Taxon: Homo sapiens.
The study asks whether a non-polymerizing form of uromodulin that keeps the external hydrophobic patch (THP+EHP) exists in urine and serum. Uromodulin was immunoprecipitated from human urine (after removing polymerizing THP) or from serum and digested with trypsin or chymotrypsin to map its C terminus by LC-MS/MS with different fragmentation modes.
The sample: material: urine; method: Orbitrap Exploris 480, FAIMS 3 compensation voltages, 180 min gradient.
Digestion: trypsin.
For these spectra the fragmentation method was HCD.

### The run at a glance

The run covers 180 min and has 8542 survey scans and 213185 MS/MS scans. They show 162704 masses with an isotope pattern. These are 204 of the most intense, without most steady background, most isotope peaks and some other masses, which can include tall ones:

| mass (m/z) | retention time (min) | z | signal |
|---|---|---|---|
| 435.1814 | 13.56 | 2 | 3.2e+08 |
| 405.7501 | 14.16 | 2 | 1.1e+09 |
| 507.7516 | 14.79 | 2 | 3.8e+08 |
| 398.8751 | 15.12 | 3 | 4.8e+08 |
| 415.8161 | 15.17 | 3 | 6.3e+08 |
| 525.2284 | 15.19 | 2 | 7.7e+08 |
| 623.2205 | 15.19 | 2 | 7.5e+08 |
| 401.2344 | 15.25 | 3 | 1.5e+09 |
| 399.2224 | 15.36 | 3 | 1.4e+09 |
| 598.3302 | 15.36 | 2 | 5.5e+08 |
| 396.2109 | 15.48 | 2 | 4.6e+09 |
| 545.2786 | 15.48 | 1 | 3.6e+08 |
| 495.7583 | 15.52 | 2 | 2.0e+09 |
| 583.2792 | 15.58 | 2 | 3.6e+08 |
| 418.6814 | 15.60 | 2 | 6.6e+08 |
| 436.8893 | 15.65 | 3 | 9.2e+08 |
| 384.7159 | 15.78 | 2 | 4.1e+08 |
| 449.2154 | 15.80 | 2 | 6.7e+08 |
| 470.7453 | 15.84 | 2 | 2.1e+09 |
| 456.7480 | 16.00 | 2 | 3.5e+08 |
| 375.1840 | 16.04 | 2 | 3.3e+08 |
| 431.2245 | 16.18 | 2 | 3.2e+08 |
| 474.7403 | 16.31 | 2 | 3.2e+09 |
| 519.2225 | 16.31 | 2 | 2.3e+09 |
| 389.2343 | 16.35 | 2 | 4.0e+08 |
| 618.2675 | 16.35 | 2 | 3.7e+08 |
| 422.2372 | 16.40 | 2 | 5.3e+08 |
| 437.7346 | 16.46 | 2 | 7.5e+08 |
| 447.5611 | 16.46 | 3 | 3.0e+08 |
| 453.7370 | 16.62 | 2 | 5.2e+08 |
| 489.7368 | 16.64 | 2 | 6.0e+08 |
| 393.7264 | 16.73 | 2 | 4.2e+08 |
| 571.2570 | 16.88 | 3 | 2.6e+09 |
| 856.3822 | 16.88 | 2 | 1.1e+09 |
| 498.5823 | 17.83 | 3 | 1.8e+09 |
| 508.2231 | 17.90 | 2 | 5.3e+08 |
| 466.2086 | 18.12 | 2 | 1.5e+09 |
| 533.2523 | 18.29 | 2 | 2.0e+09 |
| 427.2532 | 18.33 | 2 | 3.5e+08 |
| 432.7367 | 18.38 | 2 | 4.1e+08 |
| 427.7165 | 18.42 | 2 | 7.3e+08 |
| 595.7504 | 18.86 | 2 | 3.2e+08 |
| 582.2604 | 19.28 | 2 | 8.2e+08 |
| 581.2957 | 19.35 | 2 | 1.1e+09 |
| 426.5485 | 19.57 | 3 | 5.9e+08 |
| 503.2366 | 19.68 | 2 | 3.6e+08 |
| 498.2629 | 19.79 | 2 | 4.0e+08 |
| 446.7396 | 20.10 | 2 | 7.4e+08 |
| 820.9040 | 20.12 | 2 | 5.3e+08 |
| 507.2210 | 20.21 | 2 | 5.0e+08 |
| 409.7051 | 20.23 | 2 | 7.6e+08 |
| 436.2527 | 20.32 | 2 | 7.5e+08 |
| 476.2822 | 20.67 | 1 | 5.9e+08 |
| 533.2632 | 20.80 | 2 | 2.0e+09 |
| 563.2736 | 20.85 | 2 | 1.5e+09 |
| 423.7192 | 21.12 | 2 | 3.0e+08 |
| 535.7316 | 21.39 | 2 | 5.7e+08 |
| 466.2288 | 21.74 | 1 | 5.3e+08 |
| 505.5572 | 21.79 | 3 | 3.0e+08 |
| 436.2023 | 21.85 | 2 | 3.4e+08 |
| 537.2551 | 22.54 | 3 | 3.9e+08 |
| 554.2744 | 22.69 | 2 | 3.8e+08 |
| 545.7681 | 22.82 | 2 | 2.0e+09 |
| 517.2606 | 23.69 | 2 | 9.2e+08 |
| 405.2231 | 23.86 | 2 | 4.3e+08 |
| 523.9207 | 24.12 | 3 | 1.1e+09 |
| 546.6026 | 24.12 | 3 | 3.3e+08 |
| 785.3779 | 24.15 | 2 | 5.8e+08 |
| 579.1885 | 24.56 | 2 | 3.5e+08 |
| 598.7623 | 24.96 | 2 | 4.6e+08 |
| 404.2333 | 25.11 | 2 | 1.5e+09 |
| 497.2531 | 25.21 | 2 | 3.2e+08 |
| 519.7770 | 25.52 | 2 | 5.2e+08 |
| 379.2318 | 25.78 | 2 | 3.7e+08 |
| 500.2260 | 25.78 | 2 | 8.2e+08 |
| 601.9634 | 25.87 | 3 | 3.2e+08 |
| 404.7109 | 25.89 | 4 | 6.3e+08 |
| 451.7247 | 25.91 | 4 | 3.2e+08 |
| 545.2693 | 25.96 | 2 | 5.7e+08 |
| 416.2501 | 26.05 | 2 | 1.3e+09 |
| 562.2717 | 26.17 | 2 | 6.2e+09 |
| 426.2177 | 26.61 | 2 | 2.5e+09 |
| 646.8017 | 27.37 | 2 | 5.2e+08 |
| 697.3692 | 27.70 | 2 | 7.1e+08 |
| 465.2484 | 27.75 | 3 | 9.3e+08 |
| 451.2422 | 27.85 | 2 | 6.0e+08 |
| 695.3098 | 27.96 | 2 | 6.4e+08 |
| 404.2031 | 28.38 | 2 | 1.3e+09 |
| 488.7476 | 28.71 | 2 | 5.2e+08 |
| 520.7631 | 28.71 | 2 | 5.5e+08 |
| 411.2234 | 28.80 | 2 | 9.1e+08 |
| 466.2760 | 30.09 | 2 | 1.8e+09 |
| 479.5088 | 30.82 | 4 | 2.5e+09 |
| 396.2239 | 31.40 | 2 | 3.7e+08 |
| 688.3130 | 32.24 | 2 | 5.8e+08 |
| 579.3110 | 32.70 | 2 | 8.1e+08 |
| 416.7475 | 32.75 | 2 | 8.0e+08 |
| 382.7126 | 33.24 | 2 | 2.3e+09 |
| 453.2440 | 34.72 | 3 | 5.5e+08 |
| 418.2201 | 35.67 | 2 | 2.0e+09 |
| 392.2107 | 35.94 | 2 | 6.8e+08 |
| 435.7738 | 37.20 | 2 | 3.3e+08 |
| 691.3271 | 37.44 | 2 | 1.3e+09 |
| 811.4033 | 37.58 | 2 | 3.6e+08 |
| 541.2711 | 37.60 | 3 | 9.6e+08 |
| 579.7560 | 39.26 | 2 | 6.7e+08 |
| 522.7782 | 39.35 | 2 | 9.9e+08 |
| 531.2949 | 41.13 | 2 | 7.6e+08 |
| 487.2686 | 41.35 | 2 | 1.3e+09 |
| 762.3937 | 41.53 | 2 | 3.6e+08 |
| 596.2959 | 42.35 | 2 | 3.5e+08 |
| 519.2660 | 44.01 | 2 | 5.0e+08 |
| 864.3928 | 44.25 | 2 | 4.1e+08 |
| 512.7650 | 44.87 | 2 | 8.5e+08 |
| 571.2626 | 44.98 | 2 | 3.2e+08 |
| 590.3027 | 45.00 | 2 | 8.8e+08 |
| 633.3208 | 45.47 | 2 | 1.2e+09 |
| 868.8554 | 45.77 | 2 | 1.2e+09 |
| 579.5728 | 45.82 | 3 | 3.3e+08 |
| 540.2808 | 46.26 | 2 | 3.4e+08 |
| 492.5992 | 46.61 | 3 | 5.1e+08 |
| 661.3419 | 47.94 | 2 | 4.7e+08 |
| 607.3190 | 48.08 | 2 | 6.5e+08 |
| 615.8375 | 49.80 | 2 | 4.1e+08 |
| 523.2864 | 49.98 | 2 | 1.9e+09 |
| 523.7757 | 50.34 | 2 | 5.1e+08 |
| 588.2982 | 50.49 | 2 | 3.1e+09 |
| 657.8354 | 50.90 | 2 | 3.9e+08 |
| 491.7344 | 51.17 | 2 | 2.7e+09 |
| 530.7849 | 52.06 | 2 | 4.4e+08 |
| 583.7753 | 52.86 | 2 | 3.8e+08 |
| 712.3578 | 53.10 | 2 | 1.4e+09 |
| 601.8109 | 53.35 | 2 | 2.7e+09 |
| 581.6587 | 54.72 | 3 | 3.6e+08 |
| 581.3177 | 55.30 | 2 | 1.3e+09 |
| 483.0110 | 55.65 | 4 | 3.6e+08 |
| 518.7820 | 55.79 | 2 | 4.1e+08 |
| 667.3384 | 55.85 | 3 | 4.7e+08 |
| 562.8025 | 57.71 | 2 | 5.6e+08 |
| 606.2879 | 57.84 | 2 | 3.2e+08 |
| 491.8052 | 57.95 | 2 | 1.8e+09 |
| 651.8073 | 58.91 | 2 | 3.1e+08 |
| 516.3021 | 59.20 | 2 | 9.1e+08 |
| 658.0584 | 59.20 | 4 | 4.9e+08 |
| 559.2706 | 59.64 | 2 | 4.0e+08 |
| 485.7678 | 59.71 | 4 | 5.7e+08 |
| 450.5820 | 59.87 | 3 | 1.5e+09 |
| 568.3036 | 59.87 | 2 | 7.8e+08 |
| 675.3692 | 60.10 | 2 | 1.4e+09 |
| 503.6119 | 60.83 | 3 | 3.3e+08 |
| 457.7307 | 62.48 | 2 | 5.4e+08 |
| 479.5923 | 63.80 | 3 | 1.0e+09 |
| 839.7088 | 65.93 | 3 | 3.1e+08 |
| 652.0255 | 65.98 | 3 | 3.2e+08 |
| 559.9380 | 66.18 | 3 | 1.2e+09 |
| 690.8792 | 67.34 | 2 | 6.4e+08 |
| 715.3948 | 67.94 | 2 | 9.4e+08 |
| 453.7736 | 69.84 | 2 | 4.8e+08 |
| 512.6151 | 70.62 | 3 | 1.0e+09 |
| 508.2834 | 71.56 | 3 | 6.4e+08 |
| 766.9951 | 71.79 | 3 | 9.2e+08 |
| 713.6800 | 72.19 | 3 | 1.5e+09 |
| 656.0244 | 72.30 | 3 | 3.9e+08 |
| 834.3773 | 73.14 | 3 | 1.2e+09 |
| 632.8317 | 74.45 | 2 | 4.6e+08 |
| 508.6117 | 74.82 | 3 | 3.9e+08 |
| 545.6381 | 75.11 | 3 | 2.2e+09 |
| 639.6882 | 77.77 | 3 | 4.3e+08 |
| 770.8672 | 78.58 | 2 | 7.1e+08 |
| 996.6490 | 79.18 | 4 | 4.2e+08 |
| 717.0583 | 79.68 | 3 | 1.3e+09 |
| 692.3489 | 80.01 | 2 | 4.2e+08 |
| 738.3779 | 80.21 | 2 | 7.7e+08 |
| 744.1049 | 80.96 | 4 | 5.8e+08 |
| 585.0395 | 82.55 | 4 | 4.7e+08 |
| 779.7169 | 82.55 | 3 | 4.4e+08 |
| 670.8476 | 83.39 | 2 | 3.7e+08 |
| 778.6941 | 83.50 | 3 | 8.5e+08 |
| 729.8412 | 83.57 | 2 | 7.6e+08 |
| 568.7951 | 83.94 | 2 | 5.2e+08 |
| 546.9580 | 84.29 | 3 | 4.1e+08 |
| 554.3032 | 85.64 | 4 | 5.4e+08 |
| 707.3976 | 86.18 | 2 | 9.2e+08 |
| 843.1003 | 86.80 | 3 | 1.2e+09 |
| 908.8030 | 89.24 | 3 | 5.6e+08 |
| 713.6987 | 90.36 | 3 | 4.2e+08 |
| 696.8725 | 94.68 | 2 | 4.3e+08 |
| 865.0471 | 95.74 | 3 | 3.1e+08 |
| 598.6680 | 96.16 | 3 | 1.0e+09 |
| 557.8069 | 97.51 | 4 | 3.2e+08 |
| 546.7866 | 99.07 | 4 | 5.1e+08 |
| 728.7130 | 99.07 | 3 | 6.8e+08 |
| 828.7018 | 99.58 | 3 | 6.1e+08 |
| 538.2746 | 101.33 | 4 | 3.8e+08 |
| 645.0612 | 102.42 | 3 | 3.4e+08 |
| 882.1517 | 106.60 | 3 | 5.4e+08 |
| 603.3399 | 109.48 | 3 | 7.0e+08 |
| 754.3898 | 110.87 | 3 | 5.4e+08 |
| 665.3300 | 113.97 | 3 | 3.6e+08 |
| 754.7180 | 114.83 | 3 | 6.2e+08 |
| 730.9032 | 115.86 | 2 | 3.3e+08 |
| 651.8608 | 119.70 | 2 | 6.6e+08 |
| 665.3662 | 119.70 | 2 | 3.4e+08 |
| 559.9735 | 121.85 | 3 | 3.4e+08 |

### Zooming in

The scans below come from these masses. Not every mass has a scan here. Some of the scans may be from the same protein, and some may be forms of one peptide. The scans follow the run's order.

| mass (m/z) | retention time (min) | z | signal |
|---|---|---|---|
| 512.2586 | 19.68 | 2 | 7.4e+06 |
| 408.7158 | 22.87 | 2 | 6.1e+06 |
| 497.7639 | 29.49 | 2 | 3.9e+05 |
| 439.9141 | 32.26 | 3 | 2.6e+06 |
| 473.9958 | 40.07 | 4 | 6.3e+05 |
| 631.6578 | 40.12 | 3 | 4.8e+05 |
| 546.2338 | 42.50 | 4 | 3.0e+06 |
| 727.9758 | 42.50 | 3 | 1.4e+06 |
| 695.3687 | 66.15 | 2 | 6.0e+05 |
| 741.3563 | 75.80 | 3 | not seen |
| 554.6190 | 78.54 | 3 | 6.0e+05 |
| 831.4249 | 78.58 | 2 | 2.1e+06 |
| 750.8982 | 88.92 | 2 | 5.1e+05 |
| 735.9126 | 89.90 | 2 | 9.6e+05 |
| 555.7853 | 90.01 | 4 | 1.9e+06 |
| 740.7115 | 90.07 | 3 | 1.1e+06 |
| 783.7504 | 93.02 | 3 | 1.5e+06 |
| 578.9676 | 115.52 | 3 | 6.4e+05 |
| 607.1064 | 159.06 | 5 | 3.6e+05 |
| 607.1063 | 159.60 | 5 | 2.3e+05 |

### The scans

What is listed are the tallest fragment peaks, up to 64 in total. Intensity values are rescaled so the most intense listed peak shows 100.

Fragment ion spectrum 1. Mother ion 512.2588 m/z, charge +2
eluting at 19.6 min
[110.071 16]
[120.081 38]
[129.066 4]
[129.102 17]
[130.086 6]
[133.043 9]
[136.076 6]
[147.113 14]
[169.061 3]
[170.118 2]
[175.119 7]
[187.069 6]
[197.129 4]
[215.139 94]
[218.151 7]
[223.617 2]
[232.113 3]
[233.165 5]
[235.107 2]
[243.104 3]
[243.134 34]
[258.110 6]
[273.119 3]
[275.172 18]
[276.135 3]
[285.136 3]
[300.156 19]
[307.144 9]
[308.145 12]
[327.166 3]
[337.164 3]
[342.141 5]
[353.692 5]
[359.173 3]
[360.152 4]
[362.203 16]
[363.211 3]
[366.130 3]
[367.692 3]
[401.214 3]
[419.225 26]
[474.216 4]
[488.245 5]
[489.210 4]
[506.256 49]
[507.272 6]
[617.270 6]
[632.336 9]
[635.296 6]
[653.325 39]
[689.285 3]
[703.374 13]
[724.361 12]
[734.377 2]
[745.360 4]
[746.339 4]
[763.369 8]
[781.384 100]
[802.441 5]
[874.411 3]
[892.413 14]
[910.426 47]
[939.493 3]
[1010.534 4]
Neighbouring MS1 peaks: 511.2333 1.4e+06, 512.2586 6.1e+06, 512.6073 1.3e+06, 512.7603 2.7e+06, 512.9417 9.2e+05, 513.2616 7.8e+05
Interpretation: IEGAFSGSGAK (99%)
Peaks accounted for: imm F (120.081); internal GA (129.066); y(1)-H2O (129.102); y(1)-NH3 (130.086); y(1) (147.113); internal EG-H2O (169.061); internal EG (187.069); a(2) (215.139); y(2) (218.151); internal FS (235.107); b(2) (243.134); internal EGA (258.110); internal GSGA (273.119); y(3) (275.172); internal GAF (276.135); b(3) (300.156); y(7)++ (327.166); y(4) (362.203); y(5)-H2O (401.214); y(5) (419.225); y(6)-H2O (488.245); y(6) (506.256); y(7) (653.325); y(8) (724.361); y(9)-H2O (763.369); y(9) (781.384); y(10)-H2O (892.413); y(10) (910.426)

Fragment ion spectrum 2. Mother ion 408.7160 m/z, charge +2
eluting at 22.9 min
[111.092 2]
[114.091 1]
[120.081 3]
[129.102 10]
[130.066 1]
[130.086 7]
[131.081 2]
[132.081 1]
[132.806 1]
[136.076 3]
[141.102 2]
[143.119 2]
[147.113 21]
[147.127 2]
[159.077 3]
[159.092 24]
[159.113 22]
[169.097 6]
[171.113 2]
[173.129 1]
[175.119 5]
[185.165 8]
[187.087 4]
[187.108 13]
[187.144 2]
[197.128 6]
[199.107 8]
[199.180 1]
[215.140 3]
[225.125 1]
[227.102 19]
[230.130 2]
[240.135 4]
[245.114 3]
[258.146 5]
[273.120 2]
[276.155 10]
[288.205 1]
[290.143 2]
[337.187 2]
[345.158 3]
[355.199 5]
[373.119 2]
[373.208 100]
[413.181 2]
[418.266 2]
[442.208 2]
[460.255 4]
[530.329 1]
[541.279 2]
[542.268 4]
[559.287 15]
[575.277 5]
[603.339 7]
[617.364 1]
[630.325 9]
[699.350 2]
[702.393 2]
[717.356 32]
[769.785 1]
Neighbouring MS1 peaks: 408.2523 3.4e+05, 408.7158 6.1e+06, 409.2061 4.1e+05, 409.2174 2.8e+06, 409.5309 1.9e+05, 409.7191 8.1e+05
Interpretation: VSAWPEK (99%)
Peaks accounted for: y(1)-H2O (129.102); y(1)-NH3 (130.086); internal SA-CO (131.081); y(1) (147.113); internal SA (159.077); imm W (159.092); a(2) (159.113); b(2)-H2O (169.097); b(2) (187.108); internal PE-CO (199.107); internal PE (227.102); b(3)-H2O (240.135); b(3) (258.146); y(2) (276.155); internal SAW (345.158); y(3)-H2O (355.199); y(3) (373.208); internal WPE (413.181); internal SAWP (442.208); b(5) (541.279); y(4) (559.287); y(5) (630.325); y(6)-H2O (699.350); y(6) (717.356)

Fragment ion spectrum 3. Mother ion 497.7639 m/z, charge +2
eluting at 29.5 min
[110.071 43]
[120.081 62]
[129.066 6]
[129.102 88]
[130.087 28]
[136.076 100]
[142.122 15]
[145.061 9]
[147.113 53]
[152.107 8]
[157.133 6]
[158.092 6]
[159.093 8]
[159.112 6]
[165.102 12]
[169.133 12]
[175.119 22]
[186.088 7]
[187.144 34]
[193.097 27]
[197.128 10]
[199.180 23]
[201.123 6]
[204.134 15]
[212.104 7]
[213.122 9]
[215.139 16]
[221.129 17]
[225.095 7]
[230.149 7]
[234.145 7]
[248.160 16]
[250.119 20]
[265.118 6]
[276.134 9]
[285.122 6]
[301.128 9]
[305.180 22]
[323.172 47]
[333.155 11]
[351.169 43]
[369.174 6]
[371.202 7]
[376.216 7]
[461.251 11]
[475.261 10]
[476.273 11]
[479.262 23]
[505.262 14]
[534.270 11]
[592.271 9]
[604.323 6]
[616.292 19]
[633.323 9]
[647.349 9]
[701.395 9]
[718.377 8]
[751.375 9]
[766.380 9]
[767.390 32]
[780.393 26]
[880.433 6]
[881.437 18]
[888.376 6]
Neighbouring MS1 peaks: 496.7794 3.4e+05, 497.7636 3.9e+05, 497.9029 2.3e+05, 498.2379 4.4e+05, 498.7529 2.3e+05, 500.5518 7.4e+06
Interpretation: LTFQEATGK (99%)
Peaks accounted for: imm F (120.081); y(1)-H2O (129.102); y(1)-NH3 (130.087); y(1) (147.113); a(2) (187.144); b(2)-H2O (197.128); y(2) (204.134); b(2) (215.139); y(3) (305.180); y(4) (376.216); y(5) (505.262); y(6)-NH3 (616.292); y(6) (633.323); y(7) (780.393); y(8) (881.437)

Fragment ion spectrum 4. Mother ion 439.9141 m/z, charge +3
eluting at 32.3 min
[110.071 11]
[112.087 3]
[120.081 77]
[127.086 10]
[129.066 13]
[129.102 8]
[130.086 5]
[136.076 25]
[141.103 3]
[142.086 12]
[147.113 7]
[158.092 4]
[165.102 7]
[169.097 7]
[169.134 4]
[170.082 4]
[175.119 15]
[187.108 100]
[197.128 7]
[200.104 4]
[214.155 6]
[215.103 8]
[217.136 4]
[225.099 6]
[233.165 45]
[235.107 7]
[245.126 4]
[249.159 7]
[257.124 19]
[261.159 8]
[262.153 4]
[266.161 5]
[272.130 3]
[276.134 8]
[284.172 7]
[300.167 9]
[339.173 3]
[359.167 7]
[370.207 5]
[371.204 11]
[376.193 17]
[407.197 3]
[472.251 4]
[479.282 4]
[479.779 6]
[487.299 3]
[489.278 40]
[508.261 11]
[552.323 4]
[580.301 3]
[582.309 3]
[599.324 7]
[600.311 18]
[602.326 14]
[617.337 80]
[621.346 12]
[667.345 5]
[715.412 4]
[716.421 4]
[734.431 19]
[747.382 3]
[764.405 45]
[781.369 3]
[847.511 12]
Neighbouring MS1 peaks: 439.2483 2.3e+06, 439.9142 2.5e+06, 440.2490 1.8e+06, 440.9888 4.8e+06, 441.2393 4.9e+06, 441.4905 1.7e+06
Interpretation: DVGAQILLHSHK (99%)
Peaks accounted for: imm H (110.071); y(1)-H2O (129.102); y(1)-NH3 (130.086); y(1) (147.113); a(2) (187.108); b(2) (215.103); internal GAQ (257.124); y(2)-H2O (266.161); y(2) (284.172); internal GAQI (370.207); y(3) (371.204); y(8)-H2O++ (479.282); y(8)-NH3++ (479.779); y(4) (508.261); y(10)++ (552.323); y(5) (621.346); y(6)-H2O (716.421); y(6) (734.431); y(7) (847.511)

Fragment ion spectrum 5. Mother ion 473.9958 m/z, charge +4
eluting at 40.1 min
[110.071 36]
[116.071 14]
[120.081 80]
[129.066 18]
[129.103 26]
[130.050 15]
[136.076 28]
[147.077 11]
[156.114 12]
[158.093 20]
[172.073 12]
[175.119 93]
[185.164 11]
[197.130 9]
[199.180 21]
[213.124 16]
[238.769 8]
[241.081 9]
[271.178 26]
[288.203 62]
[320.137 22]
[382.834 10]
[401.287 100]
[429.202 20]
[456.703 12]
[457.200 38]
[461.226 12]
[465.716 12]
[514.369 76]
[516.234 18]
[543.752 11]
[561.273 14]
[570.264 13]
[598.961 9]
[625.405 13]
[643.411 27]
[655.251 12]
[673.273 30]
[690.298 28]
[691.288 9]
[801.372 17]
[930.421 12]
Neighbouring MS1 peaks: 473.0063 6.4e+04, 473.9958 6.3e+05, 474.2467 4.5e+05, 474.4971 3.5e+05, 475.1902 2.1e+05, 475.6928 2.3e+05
Interpretation: (-17.03)-QAHHTDKFSSQELILR (99%)
Peaks accounted for: imm H (110.071); imm F (120.081); y(1)-NH3 (158.093); y(1) (175.119); y(2)-NH3 (271.178); y(2) (288.203); b(3) (320.137); y(3) (401.287); a(4) (429.202); b(4) (457.200); b(8)-H2O++ (465.716); y(4) (514.369); y(5)-H2O (625.405); y(5) (643.411); b(6)-H2O (655.251); b(6) (673.273); b(12)++ (690.298); b(7) (801.372); b(8)-H2O (930.421)

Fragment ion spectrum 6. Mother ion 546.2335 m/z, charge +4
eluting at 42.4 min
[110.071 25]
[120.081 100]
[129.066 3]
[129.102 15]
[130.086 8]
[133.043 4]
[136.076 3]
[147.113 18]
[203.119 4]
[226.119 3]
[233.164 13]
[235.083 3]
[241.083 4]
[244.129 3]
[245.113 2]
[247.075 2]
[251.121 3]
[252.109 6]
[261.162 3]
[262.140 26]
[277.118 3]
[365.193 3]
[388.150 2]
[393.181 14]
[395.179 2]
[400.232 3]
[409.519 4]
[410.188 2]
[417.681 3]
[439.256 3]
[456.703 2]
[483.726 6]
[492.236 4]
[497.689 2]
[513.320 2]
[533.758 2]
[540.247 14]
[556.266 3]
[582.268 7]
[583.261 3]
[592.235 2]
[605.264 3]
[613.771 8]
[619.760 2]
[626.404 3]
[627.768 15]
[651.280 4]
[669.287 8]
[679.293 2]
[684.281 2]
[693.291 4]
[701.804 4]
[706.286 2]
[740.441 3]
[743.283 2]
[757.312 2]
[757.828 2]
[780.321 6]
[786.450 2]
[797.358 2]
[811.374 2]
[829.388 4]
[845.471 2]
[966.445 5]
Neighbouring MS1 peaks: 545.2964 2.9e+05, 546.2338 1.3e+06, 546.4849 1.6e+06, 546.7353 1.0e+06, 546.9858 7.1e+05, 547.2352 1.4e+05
Interpretation: FLNHSTEHQC(+57.02)MQEFMDK (99%)
Peaks accounted for: imm H (110.071); imm F (120.081); y(1)-H2O (129.102); y(1)-NH3 (130.086); imm C(cam) (133.043); y(1) (147.113); a(2) (233.164); y(2)-H2O (244.129); y(2)-NH3 (245.113); internal MD (247.075); internal NH (252.109); b(2) (261.162); y(2) (262.140); internal EF (277.118); internal LNH (365.193); y(3) (393.181); b(8)++ (483.726); y(4) (540.247); b(5)-NH3 (582.268); b(10)++ (627.768); y(5)-H2O (651.280); y(5) (669.287); b(11)-H2O++ (684.281); b(11)++ (693.291); b(12)++ (757.312); y(6)-NH3 (780.321); y(6) (797.358); b(7)-H2O (811.374); b(7) (829.388); b(8) (966.445)

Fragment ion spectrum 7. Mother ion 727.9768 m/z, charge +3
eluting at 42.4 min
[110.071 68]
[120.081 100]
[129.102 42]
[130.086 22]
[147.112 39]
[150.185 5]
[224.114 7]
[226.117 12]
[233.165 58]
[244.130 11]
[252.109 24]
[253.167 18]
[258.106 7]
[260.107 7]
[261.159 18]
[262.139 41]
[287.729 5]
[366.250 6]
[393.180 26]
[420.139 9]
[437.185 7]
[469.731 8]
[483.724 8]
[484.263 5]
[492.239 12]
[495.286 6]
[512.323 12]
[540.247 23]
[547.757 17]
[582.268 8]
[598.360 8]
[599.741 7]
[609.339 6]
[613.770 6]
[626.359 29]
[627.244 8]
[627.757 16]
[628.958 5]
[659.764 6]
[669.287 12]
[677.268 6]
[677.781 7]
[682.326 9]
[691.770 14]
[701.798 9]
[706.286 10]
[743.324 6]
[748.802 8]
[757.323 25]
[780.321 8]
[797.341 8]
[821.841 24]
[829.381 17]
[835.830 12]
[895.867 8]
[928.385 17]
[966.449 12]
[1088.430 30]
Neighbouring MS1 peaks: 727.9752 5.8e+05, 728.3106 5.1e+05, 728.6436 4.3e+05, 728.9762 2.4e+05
Same neutral mass as scan 6, at another charge and at about the same time. Shared peaks include that scan's b(10)++, b(12)++, y(1), y(2), y(3), y(4), y(5) and y(6).
Interpretation: FLNHSTEHQC(+57.02)MQEFMDK (99%)
Peaks accounted for: imm H (110.071); imm F (120.081); y(1)-H2O (129.102); y(1)-NH3 (130.086); y(1) (147.112); internal NH-CO (224.114); a(2) (233.165); y(2)-H2O (244.130); internal NH (252.109); internal QE (258.106); internal MQ (260.107); b(2) (261.159); y(2) (262.139); y(3) (393.180); internal QC(+57.02)M (420.139); b(8)++ (483.724); y(4) (540.247); b(9)++ (547.757); b(5)-NH3 (582.268); y(9)-H2O++ (599.741); b(10)++ (627.757); y(5) (669.287); y(10)++ (677.268); b(6)-H2O (682.326); b(12)-NH3++ (748.802); b(12)++ (757.323); y(6)-NH3 (780.321); y(6) (797.341); b(13)++ (821.841); b(7) (829.381); y(13)++ (835.830); y(7) (928.385); b(8) (966.449); y(8) (1088.430)

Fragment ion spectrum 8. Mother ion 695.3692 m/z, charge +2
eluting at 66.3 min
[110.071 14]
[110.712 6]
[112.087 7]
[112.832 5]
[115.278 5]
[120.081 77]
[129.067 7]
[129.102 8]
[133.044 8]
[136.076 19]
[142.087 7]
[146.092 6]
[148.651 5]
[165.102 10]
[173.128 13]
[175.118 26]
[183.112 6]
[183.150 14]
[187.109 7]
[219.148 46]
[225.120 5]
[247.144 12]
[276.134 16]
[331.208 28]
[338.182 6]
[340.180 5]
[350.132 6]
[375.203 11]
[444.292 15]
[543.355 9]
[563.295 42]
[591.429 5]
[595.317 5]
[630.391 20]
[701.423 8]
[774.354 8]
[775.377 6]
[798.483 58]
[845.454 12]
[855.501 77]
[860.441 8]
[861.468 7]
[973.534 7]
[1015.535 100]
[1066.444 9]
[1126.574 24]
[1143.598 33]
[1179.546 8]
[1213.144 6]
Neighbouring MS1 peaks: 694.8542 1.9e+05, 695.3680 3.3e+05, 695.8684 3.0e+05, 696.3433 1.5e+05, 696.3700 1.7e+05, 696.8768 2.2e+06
Interpretation: VFQC(+57.02)GPASVIGVR (99%)
Peaks accounted for: imm R-NH3 (112.087); imm F (120.081); imm C(cam) (133.044); y(1) (175.118); internal SV (187.109); a(2) (219.148); b(2) (247.144); internal FQ (276.134); y(3) (331.208); b(3) (375.203); y(4) (444.292); y(5) (543.355); y(11)-H2O++ (563.295); y(6) (630.391); y(7) (701.423); y(8) (798.483); y(9) (855.501); y(10) (1015.535); y(11)-NH3 (1126.574); y(11) (1143.598)

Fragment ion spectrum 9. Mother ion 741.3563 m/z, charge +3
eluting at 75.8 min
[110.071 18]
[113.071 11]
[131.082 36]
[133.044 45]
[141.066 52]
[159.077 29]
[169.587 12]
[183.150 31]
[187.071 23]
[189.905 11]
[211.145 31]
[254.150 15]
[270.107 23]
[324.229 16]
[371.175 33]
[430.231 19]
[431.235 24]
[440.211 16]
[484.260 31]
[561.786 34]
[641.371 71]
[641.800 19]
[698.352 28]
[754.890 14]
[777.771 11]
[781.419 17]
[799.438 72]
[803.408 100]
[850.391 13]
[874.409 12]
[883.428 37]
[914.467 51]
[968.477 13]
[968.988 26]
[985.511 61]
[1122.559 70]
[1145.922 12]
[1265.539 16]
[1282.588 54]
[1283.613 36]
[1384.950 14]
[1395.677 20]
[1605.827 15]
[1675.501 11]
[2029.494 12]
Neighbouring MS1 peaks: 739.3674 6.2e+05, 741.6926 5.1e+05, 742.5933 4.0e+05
Interpretation: ASSM(+15.99)RSLFSDHGKYVESFR at M+2 (60%)
Peaks accounted for: imm H (110.071); a(2) (131.082); b(2)-H2O (141.066); b(2) (159.077); b(8)-NH3++ (440.211); y(8)-H2O++ (484.260); y(9)++ (561.786); y(15)++ (914.467); y(8)-NH3 (968.477); y(8) (985.511); y(9) (1122.559)

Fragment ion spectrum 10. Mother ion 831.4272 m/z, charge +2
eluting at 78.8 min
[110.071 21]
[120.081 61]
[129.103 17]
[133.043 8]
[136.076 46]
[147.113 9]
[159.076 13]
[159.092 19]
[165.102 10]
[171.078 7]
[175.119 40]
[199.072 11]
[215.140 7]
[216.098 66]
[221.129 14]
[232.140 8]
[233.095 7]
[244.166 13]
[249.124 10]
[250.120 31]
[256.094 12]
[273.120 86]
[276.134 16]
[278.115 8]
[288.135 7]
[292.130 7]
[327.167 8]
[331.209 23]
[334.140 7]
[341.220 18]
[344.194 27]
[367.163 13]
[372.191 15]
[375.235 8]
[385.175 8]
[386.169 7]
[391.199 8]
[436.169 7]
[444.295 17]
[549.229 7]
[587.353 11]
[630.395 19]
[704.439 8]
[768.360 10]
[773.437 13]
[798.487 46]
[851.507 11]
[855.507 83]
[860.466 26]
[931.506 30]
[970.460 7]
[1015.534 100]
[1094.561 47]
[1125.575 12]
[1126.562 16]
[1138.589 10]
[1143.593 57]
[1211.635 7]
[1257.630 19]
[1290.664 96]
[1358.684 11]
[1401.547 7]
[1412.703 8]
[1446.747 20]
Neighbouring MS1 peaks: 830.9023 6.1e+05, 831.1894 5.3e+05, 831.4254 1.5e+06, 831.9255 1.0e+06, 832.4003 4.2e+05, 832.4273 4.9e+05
Relative to scan 8, this peptide measures about 272.12 Da heavier. Recurring here: that scan's y(1), y(3), y(4), y(6), y(8), y(9), y(10) and y(11).
Interpretation: SQGVFQC(+57.02)GPASVIGVR (99%)
Peaks accounted for: imm F (120.081); imm C(cam) (133.043); internal AS (159.076); y(1) (175.119); b(2)-NH3 (199.072); b(2) (216.098); b(3)-NH3 (256.094); b(3) (273.120); internal FQ (276.134); y(3) (331.209); a(4) (344.194); b(4) (372.191); internal FQC(+57.02) (436.169); y(4) (444.295); y(6) (630.395); y(8) (798.487); y(9) (855.507); y(10) (1015.534); y(11)-H2O (1125.575); y(11)-NH3 (1126.562); y(11) (1143.593); y(12) (1290.664); y(14) (1446.747)

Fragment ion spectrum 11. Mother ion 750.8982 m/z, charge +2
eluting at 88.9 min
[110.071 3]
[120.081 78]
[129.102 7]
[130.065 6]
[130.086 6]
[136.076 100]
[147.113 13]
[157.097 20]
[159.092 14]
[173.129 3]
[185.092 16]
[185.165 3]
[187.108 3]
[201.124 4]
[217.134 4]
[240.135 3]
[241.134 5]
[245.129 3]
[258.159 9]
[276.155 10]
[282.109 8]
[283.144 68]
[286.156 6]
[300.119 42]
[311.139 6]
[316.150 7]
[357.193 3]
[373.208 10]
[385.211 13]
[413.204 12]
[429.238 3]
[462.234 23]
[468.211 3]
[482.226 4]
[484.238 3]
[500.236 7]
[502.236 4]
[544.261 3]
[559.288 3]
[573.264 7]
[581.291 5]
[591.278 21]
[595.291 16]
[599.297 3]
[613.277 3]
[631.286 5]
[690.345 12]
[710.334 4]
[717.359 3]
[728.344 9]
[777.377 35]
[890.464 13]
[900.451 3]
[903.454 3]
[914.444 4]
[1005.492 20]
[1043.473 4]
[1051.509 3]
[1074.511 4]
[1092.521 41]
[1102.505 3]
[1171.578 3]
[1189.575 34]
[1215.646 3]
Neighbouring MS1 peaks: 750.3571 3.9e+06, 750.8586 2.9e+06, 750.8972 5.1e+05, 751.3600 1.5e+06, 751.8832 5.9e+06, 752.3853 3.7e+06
Against scan 2, the neutral mass is about 684.36 Da heavier. Recurring here: scan 2's y(1), y(2), y(3), y(4) and y(6).
Interpretation: WVAIQSVSAWPEK (90%)
Peaks accounted for: y(1)-H2O (129.102); y(1)-NH3 (130.086); y(1) (147.113); imm W (159.092); a(2) (258.159); y(2) (276.155); b(2) (286.156); b(3) (357.193); y(3) (373.208); y(4) (559.288); y(6) (717.359); y(8) (903.454); y(11) (1215.646)

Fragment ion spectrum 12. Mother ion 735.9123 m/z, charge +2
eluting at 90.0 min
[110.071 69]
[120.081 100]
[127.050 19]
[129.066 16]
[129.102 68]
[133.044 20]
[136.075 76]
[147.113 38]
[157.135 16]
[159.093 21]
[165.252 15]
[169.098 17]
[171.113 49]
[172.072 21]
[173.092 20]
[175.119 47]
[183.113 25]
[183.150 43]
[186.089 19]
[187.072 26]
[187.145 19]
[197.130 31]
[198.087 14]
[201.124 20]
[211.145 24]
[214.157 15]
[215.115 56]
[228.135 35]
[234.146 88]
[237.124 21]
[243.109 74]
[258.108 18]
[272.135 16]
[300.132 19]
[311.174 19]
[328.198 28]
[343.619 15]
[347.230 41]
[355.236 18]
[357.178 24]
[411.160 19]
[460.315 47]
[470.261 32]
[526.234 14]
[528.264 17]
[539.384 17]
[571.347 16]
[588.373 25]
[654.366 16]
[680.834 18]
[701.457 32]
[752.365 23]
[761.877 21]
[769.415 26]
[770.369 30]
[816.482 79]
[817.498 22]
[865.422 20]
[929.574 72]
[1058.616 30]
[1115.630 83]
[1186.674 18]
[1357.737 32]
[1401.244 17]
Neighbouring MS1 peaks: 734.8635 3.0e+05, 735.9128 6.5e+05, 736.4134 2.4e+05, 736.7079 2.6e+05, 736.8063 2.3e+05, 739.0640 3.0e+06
Interpretation: IGGGAGEIDLQILSK (99%)
Peaks accounted for: y(1)-H2O (129.102); y(1) (147.113); b(2) (171.113); internal GGG (172.072); internal GGA (186.089); b(3) (228.135); y(2) (234.146); internal GGGA (243.109); internal AGE (258.108); y(3) (347.230); internal LQI (355.236); internal DLQ (357.178); y(4) (460.315); internal IDLQ (470.261); y(5)-NH3 (571.347); y(5) (588.373); y(6) (701.457); b(9)-H2O (752.365); b(9) (770.369); y(7) (816.482); y(8) (929.574); y(9) (1058.616); y(10) (1115.630); y(11) (1186.674); y(14) (1357.737)

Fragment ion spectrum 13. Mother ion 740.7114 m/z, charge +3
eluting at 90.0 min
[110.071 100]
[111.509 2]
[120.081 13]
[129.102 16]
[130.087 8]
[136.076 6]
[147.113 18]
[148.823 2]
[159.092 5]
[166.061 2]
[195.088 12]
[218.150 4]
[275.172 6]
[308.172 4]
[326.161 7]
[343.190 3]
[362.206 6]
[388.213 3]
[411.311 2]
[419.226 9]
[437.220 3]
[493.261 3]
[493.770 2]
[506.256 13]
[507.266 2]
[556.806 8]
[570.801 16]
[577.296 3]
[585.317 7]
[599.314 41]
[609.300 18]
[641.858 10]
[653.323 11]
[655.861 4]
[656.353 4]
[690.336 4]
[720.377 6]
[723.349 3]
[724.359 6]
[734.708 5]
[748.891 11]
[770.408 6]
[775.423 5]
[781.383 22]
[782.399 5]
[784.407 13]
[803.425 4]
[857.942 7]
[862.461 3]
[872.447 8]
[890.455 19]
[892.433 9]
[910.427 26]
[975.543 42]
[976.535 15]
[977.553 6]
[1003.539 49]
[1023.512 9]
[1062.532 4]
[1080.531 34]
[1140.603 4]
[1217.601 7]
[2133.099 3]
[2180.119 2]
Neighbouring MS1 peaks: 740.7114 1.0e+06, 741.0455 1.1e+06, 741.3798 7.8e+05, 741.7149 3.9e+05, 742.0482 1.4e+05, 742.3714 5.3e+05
Against scan 1, the neutral mass is about 1196.61 Da heavier. Recurring here: that scan's y(2), y(3), y(4), y(5), y(7), y(8), y(9) and y(10).
Interpretation: WRYPSLSLHGIEGAFSGSGAK (99%)
Peaks accounted for: imm H (110.071); imm F (120.081); y(1)-H2O (129.102); y(1)-NH3 (130.087); imm Y (136.076); y(1) (147.113); imm W (159.092); internal HG (195.088); y(2) (218.150); y(3) (275.172); internal LHG (308.172); b(2)-NH3 (326.161); b(2) (343.190); y(4) (362.206); y(5) (419.226); b(7)-NH3++ (437.220); b(8)-H2O++ (493.261); b(3) (506.256); b(9)++ (570.801); b(10)++ (599.314); y(13)++ (609.300); y(7) (653.323); b(11)++ (655.861); b(5) (690.336); b(12)++ (720.377); y(8) (724.359); prec-H2O+++ (734.708); b(13)++ (748.891); a(6) (775.423); y(9) (781.383); b(14)++ (784.407); b(6) (803.425); b(15)++ (857.942); a(7) (862.461); b(7)-H2O (872.447); b(7) (890.455); y(10)-H2O (892.433); y(10) (910.427); a(8) (975.543); b(8) (1003.539); y(11) (1023.512); y(12)-H2O (1062.532); y(12) (1080.531); b(9) (1140.603); y(13) (1217.601)

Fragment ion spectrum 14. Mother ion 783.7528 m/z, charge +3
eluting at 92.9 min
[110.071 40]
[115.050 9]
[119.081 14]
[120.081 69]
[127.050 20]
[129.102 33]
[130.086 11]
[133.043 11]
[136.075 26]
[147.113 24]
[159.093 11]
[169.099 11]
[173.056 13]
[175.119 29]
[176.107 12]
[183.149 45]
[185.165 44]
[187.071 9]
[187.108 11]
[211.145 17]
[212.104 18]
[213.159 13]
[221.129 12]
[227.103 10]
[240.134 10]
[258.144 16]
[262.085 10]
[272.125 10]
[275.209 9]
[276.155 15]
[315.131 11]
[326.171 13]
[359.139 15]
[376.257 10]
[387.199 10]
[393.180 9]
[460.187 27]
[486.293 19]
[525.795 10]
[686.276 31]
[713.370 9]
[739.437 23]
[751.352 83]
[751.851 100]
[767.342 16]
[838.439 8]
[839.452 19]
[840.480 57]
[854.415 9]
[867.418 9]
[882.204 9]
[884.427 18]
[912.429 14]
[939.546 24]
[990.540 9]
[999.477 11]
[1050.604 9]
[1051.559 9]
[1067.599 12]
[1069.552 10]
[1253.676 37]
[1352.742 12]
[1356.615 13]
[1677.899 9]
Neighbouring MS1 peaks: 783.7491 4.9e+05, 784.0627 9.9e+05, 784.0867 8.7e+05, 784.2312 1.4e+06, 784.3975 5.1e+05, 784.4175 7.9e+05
Interpretation: LVPNM(+15.99)TPEVVGEQVTSYLTKK (99%)
Peaks accounted for: y(1)-H2O (129.102); y(1)-NH3 (130.086); imm Y (136.075); y(1) (147.113); a(2) (185.165); b(2) (213.159); y(2) (275.209); internal GEQ (315.131); internal PEV (326.171); internal PNM(+15.99) (359.139); y(3) (376.257); internal PNM(+15.99)T (460.187); y(9)-NH3++ (525.795); internal PNM(+15.99)TPE (686.276); y(6) (739.437); y(15)++ (839.452); y(7) (840.480); y(8) (939.546); y(9)-NH3 (1050.604); y(9) (1067.599); y(11) (1253.676); y(12) (1352.742); y(15) (1677.899)

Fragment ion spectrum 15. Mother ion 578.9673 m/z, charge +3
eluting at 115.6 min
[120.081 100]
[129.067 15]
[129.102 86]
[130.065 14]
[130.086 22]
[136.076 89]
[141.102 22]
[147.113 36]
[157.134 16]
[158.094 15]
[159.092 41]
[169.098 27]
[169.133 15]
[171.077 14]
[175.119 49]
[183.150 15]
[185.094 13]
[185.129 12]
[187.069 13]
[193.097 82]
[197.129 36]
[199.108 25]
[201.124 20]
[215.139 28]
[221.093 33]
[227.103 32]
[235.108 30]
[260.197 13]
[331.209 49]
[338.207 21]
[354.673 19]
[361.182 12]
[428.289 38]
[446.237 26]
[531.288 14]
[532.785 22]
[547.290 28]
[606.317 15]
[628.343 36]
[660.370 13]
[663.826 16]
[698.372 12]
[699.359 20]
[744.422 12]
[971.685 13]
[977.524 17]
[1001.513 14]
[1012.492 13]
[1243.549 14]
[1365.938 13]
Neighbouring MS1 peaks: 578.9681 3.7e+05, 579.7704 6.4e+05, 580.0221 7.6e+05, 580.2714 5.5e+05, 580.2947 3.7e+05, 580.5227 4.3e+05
Interpretation: (-17.03)-QLLADFSC(+57.02)NKFPAIK (99%)
Peaks accounted for: imm F (120.081); y(1)-H2O (129.102); y(1)-NH3 (130.086); y(1) (147.113); a(2) (197.129); y(2) (260.197); b(3) (338.207); y(4) (428.289); y(9)++ (532.785); y(10)++ (606.317); y(11)++ (663.826); y(12)++ (699.359); y(8) (977.524)

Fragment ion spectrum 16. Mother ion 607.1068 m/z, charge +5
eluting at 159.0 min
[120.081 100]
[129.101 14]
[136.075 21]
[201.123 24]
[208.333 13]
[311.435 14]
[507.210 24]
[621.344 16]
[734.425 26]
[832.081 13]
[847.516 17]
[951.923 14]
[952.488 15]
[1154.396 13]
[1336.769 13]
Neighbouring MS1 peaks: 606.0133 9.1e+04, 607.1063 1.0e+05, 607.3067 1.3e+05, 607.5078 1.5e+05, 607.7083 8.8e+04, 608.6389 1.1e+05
Against scan 4, the neutral mass is about 1713.78 Da heavier. Shared peaks include that scan's y(5), y(6) and y(7).
Interpretation: LYDDIDFDIEEFAKDVGAQILLHSHK (60%)
Peaks accounted for: imm F (120.081); y(1)-H2O (129.101); imm Y (136.075); b(4) (507.210); y(5) (621.344); y(6) (734.425); y(7) (847.516); y(17)-H2O++ (952.488)

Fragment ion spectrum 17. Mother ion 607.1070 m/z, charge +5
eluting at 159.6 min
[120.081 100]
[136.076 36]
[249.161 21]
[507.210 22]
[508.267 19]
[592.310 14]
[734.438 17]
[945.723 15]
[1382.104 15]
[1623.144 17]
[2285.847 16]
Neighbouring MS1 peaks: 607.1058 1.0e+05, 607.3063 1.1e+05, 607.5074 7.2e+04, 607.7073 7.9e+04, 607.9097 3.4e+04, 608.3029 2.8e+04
Interpretation: LYDDIDFDIEEFAKDVGAQILLHSHK (60%)
Peaks accounted for: imm F (120.081); imm Y (136.076); a(2) (249.161); b(4) (507.210); y(4) (508.267); y(6) (734.438)

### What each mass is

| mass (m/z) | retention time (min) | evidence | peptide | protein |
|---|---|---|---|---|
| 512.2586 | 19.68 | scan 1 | IEGAFSGSGAK | CNDP2 |
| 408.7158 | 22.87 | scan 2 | VSAWPEK | CNDP2 |
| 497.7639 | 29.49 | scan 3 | LTFQEATGK | CNDP2 |
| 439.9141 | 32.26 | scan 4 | DVGAQILLHSHK | CNDP2 |
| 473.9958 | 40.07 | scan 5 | (-17.03)-QAHHTDKFSSQELILR | TGM3 |
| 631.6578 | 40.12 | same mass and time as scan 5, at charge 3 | (-17.03)-QAHHTDKFSSQELILR | TGM3 |
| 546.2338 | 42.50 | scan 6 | FLNHSTEHQC(+57.02)MQEFMDK | HNMT |
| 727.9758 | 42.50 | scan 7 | FLNHSTEHQC(+57.02)MQEFMDK | HNMT |
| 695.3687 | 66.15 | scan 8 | VFQC(+57.02)GPASVIGVR | TGM3 |
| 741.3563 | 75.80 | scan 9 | ASSM(+15.99)RSLFSDHGKYVESFR at M+2 (uncertain) | HNMT, if the peptide is right |
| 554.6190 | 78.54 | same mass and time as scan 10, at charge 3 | SQGVFQC(+57.02)GPASVIGVR | TGM3 |
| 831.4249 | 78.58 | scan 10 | SQGVFQC(+57.02)GPASVIGVR | TGM3 |
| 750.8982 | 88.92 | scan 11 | WVAIQSVSAWPEK | CNDP2 |
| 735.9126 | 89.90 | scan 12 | IGGGAGEIDLQILSK | HNMT |
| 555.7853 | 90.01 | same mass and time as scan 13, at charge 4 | WRYPSLSLHGIEGAFSGSGAK | CNDP2 |
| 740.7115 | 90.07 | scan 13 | WRYPSLSLHGIEGAFSGSGAK | CNDP2 |
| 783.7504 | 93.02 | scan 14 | LVPNM(+15.99)TPEVVGEQVTSYLTKK | CNDP2 |
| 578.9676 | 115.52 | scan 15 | (-17.03)-QLLADFSC(+57.02)NKFPAIK | TGM3 |
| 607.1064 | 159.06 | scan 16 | LYDDIDFDIEEFAKDVGAQILLHSHK (uncertain) | CNDP2, if the peptide is right |
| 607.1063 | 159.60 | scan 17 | LYDDIDFDIEEFAKDVGAQILLHSHK (uncertain) | CNDP2, if the peptide is right |

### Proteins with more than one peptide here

- Scans 1, 2, 3, 4, 11, 13 and 14: 7 peptides of Cytosolic non-specific dipeptidase (CNDP2, Q96KP4). These scans cover residues 25-37, 290-301, 309-329, 344-364 and 422-430 of its 475 residues. Scans 16 and 17 may belong here too.
- Scans 5, 8, 10 and 15: 4 peptides of Protein-glutamine gamma-glutamyltransferase E (TGM3, Q08188). These scans cover residues 18-33, 361-376 and 670-684 of its 693 residues.
- Scans 6, 7 and 12: 2 peptides of Histamine N-methyltransferase (HNMT, P50135). These scans cover residues 22-38 and 59-73 of its 292 residues. Scan 9 may belong here too.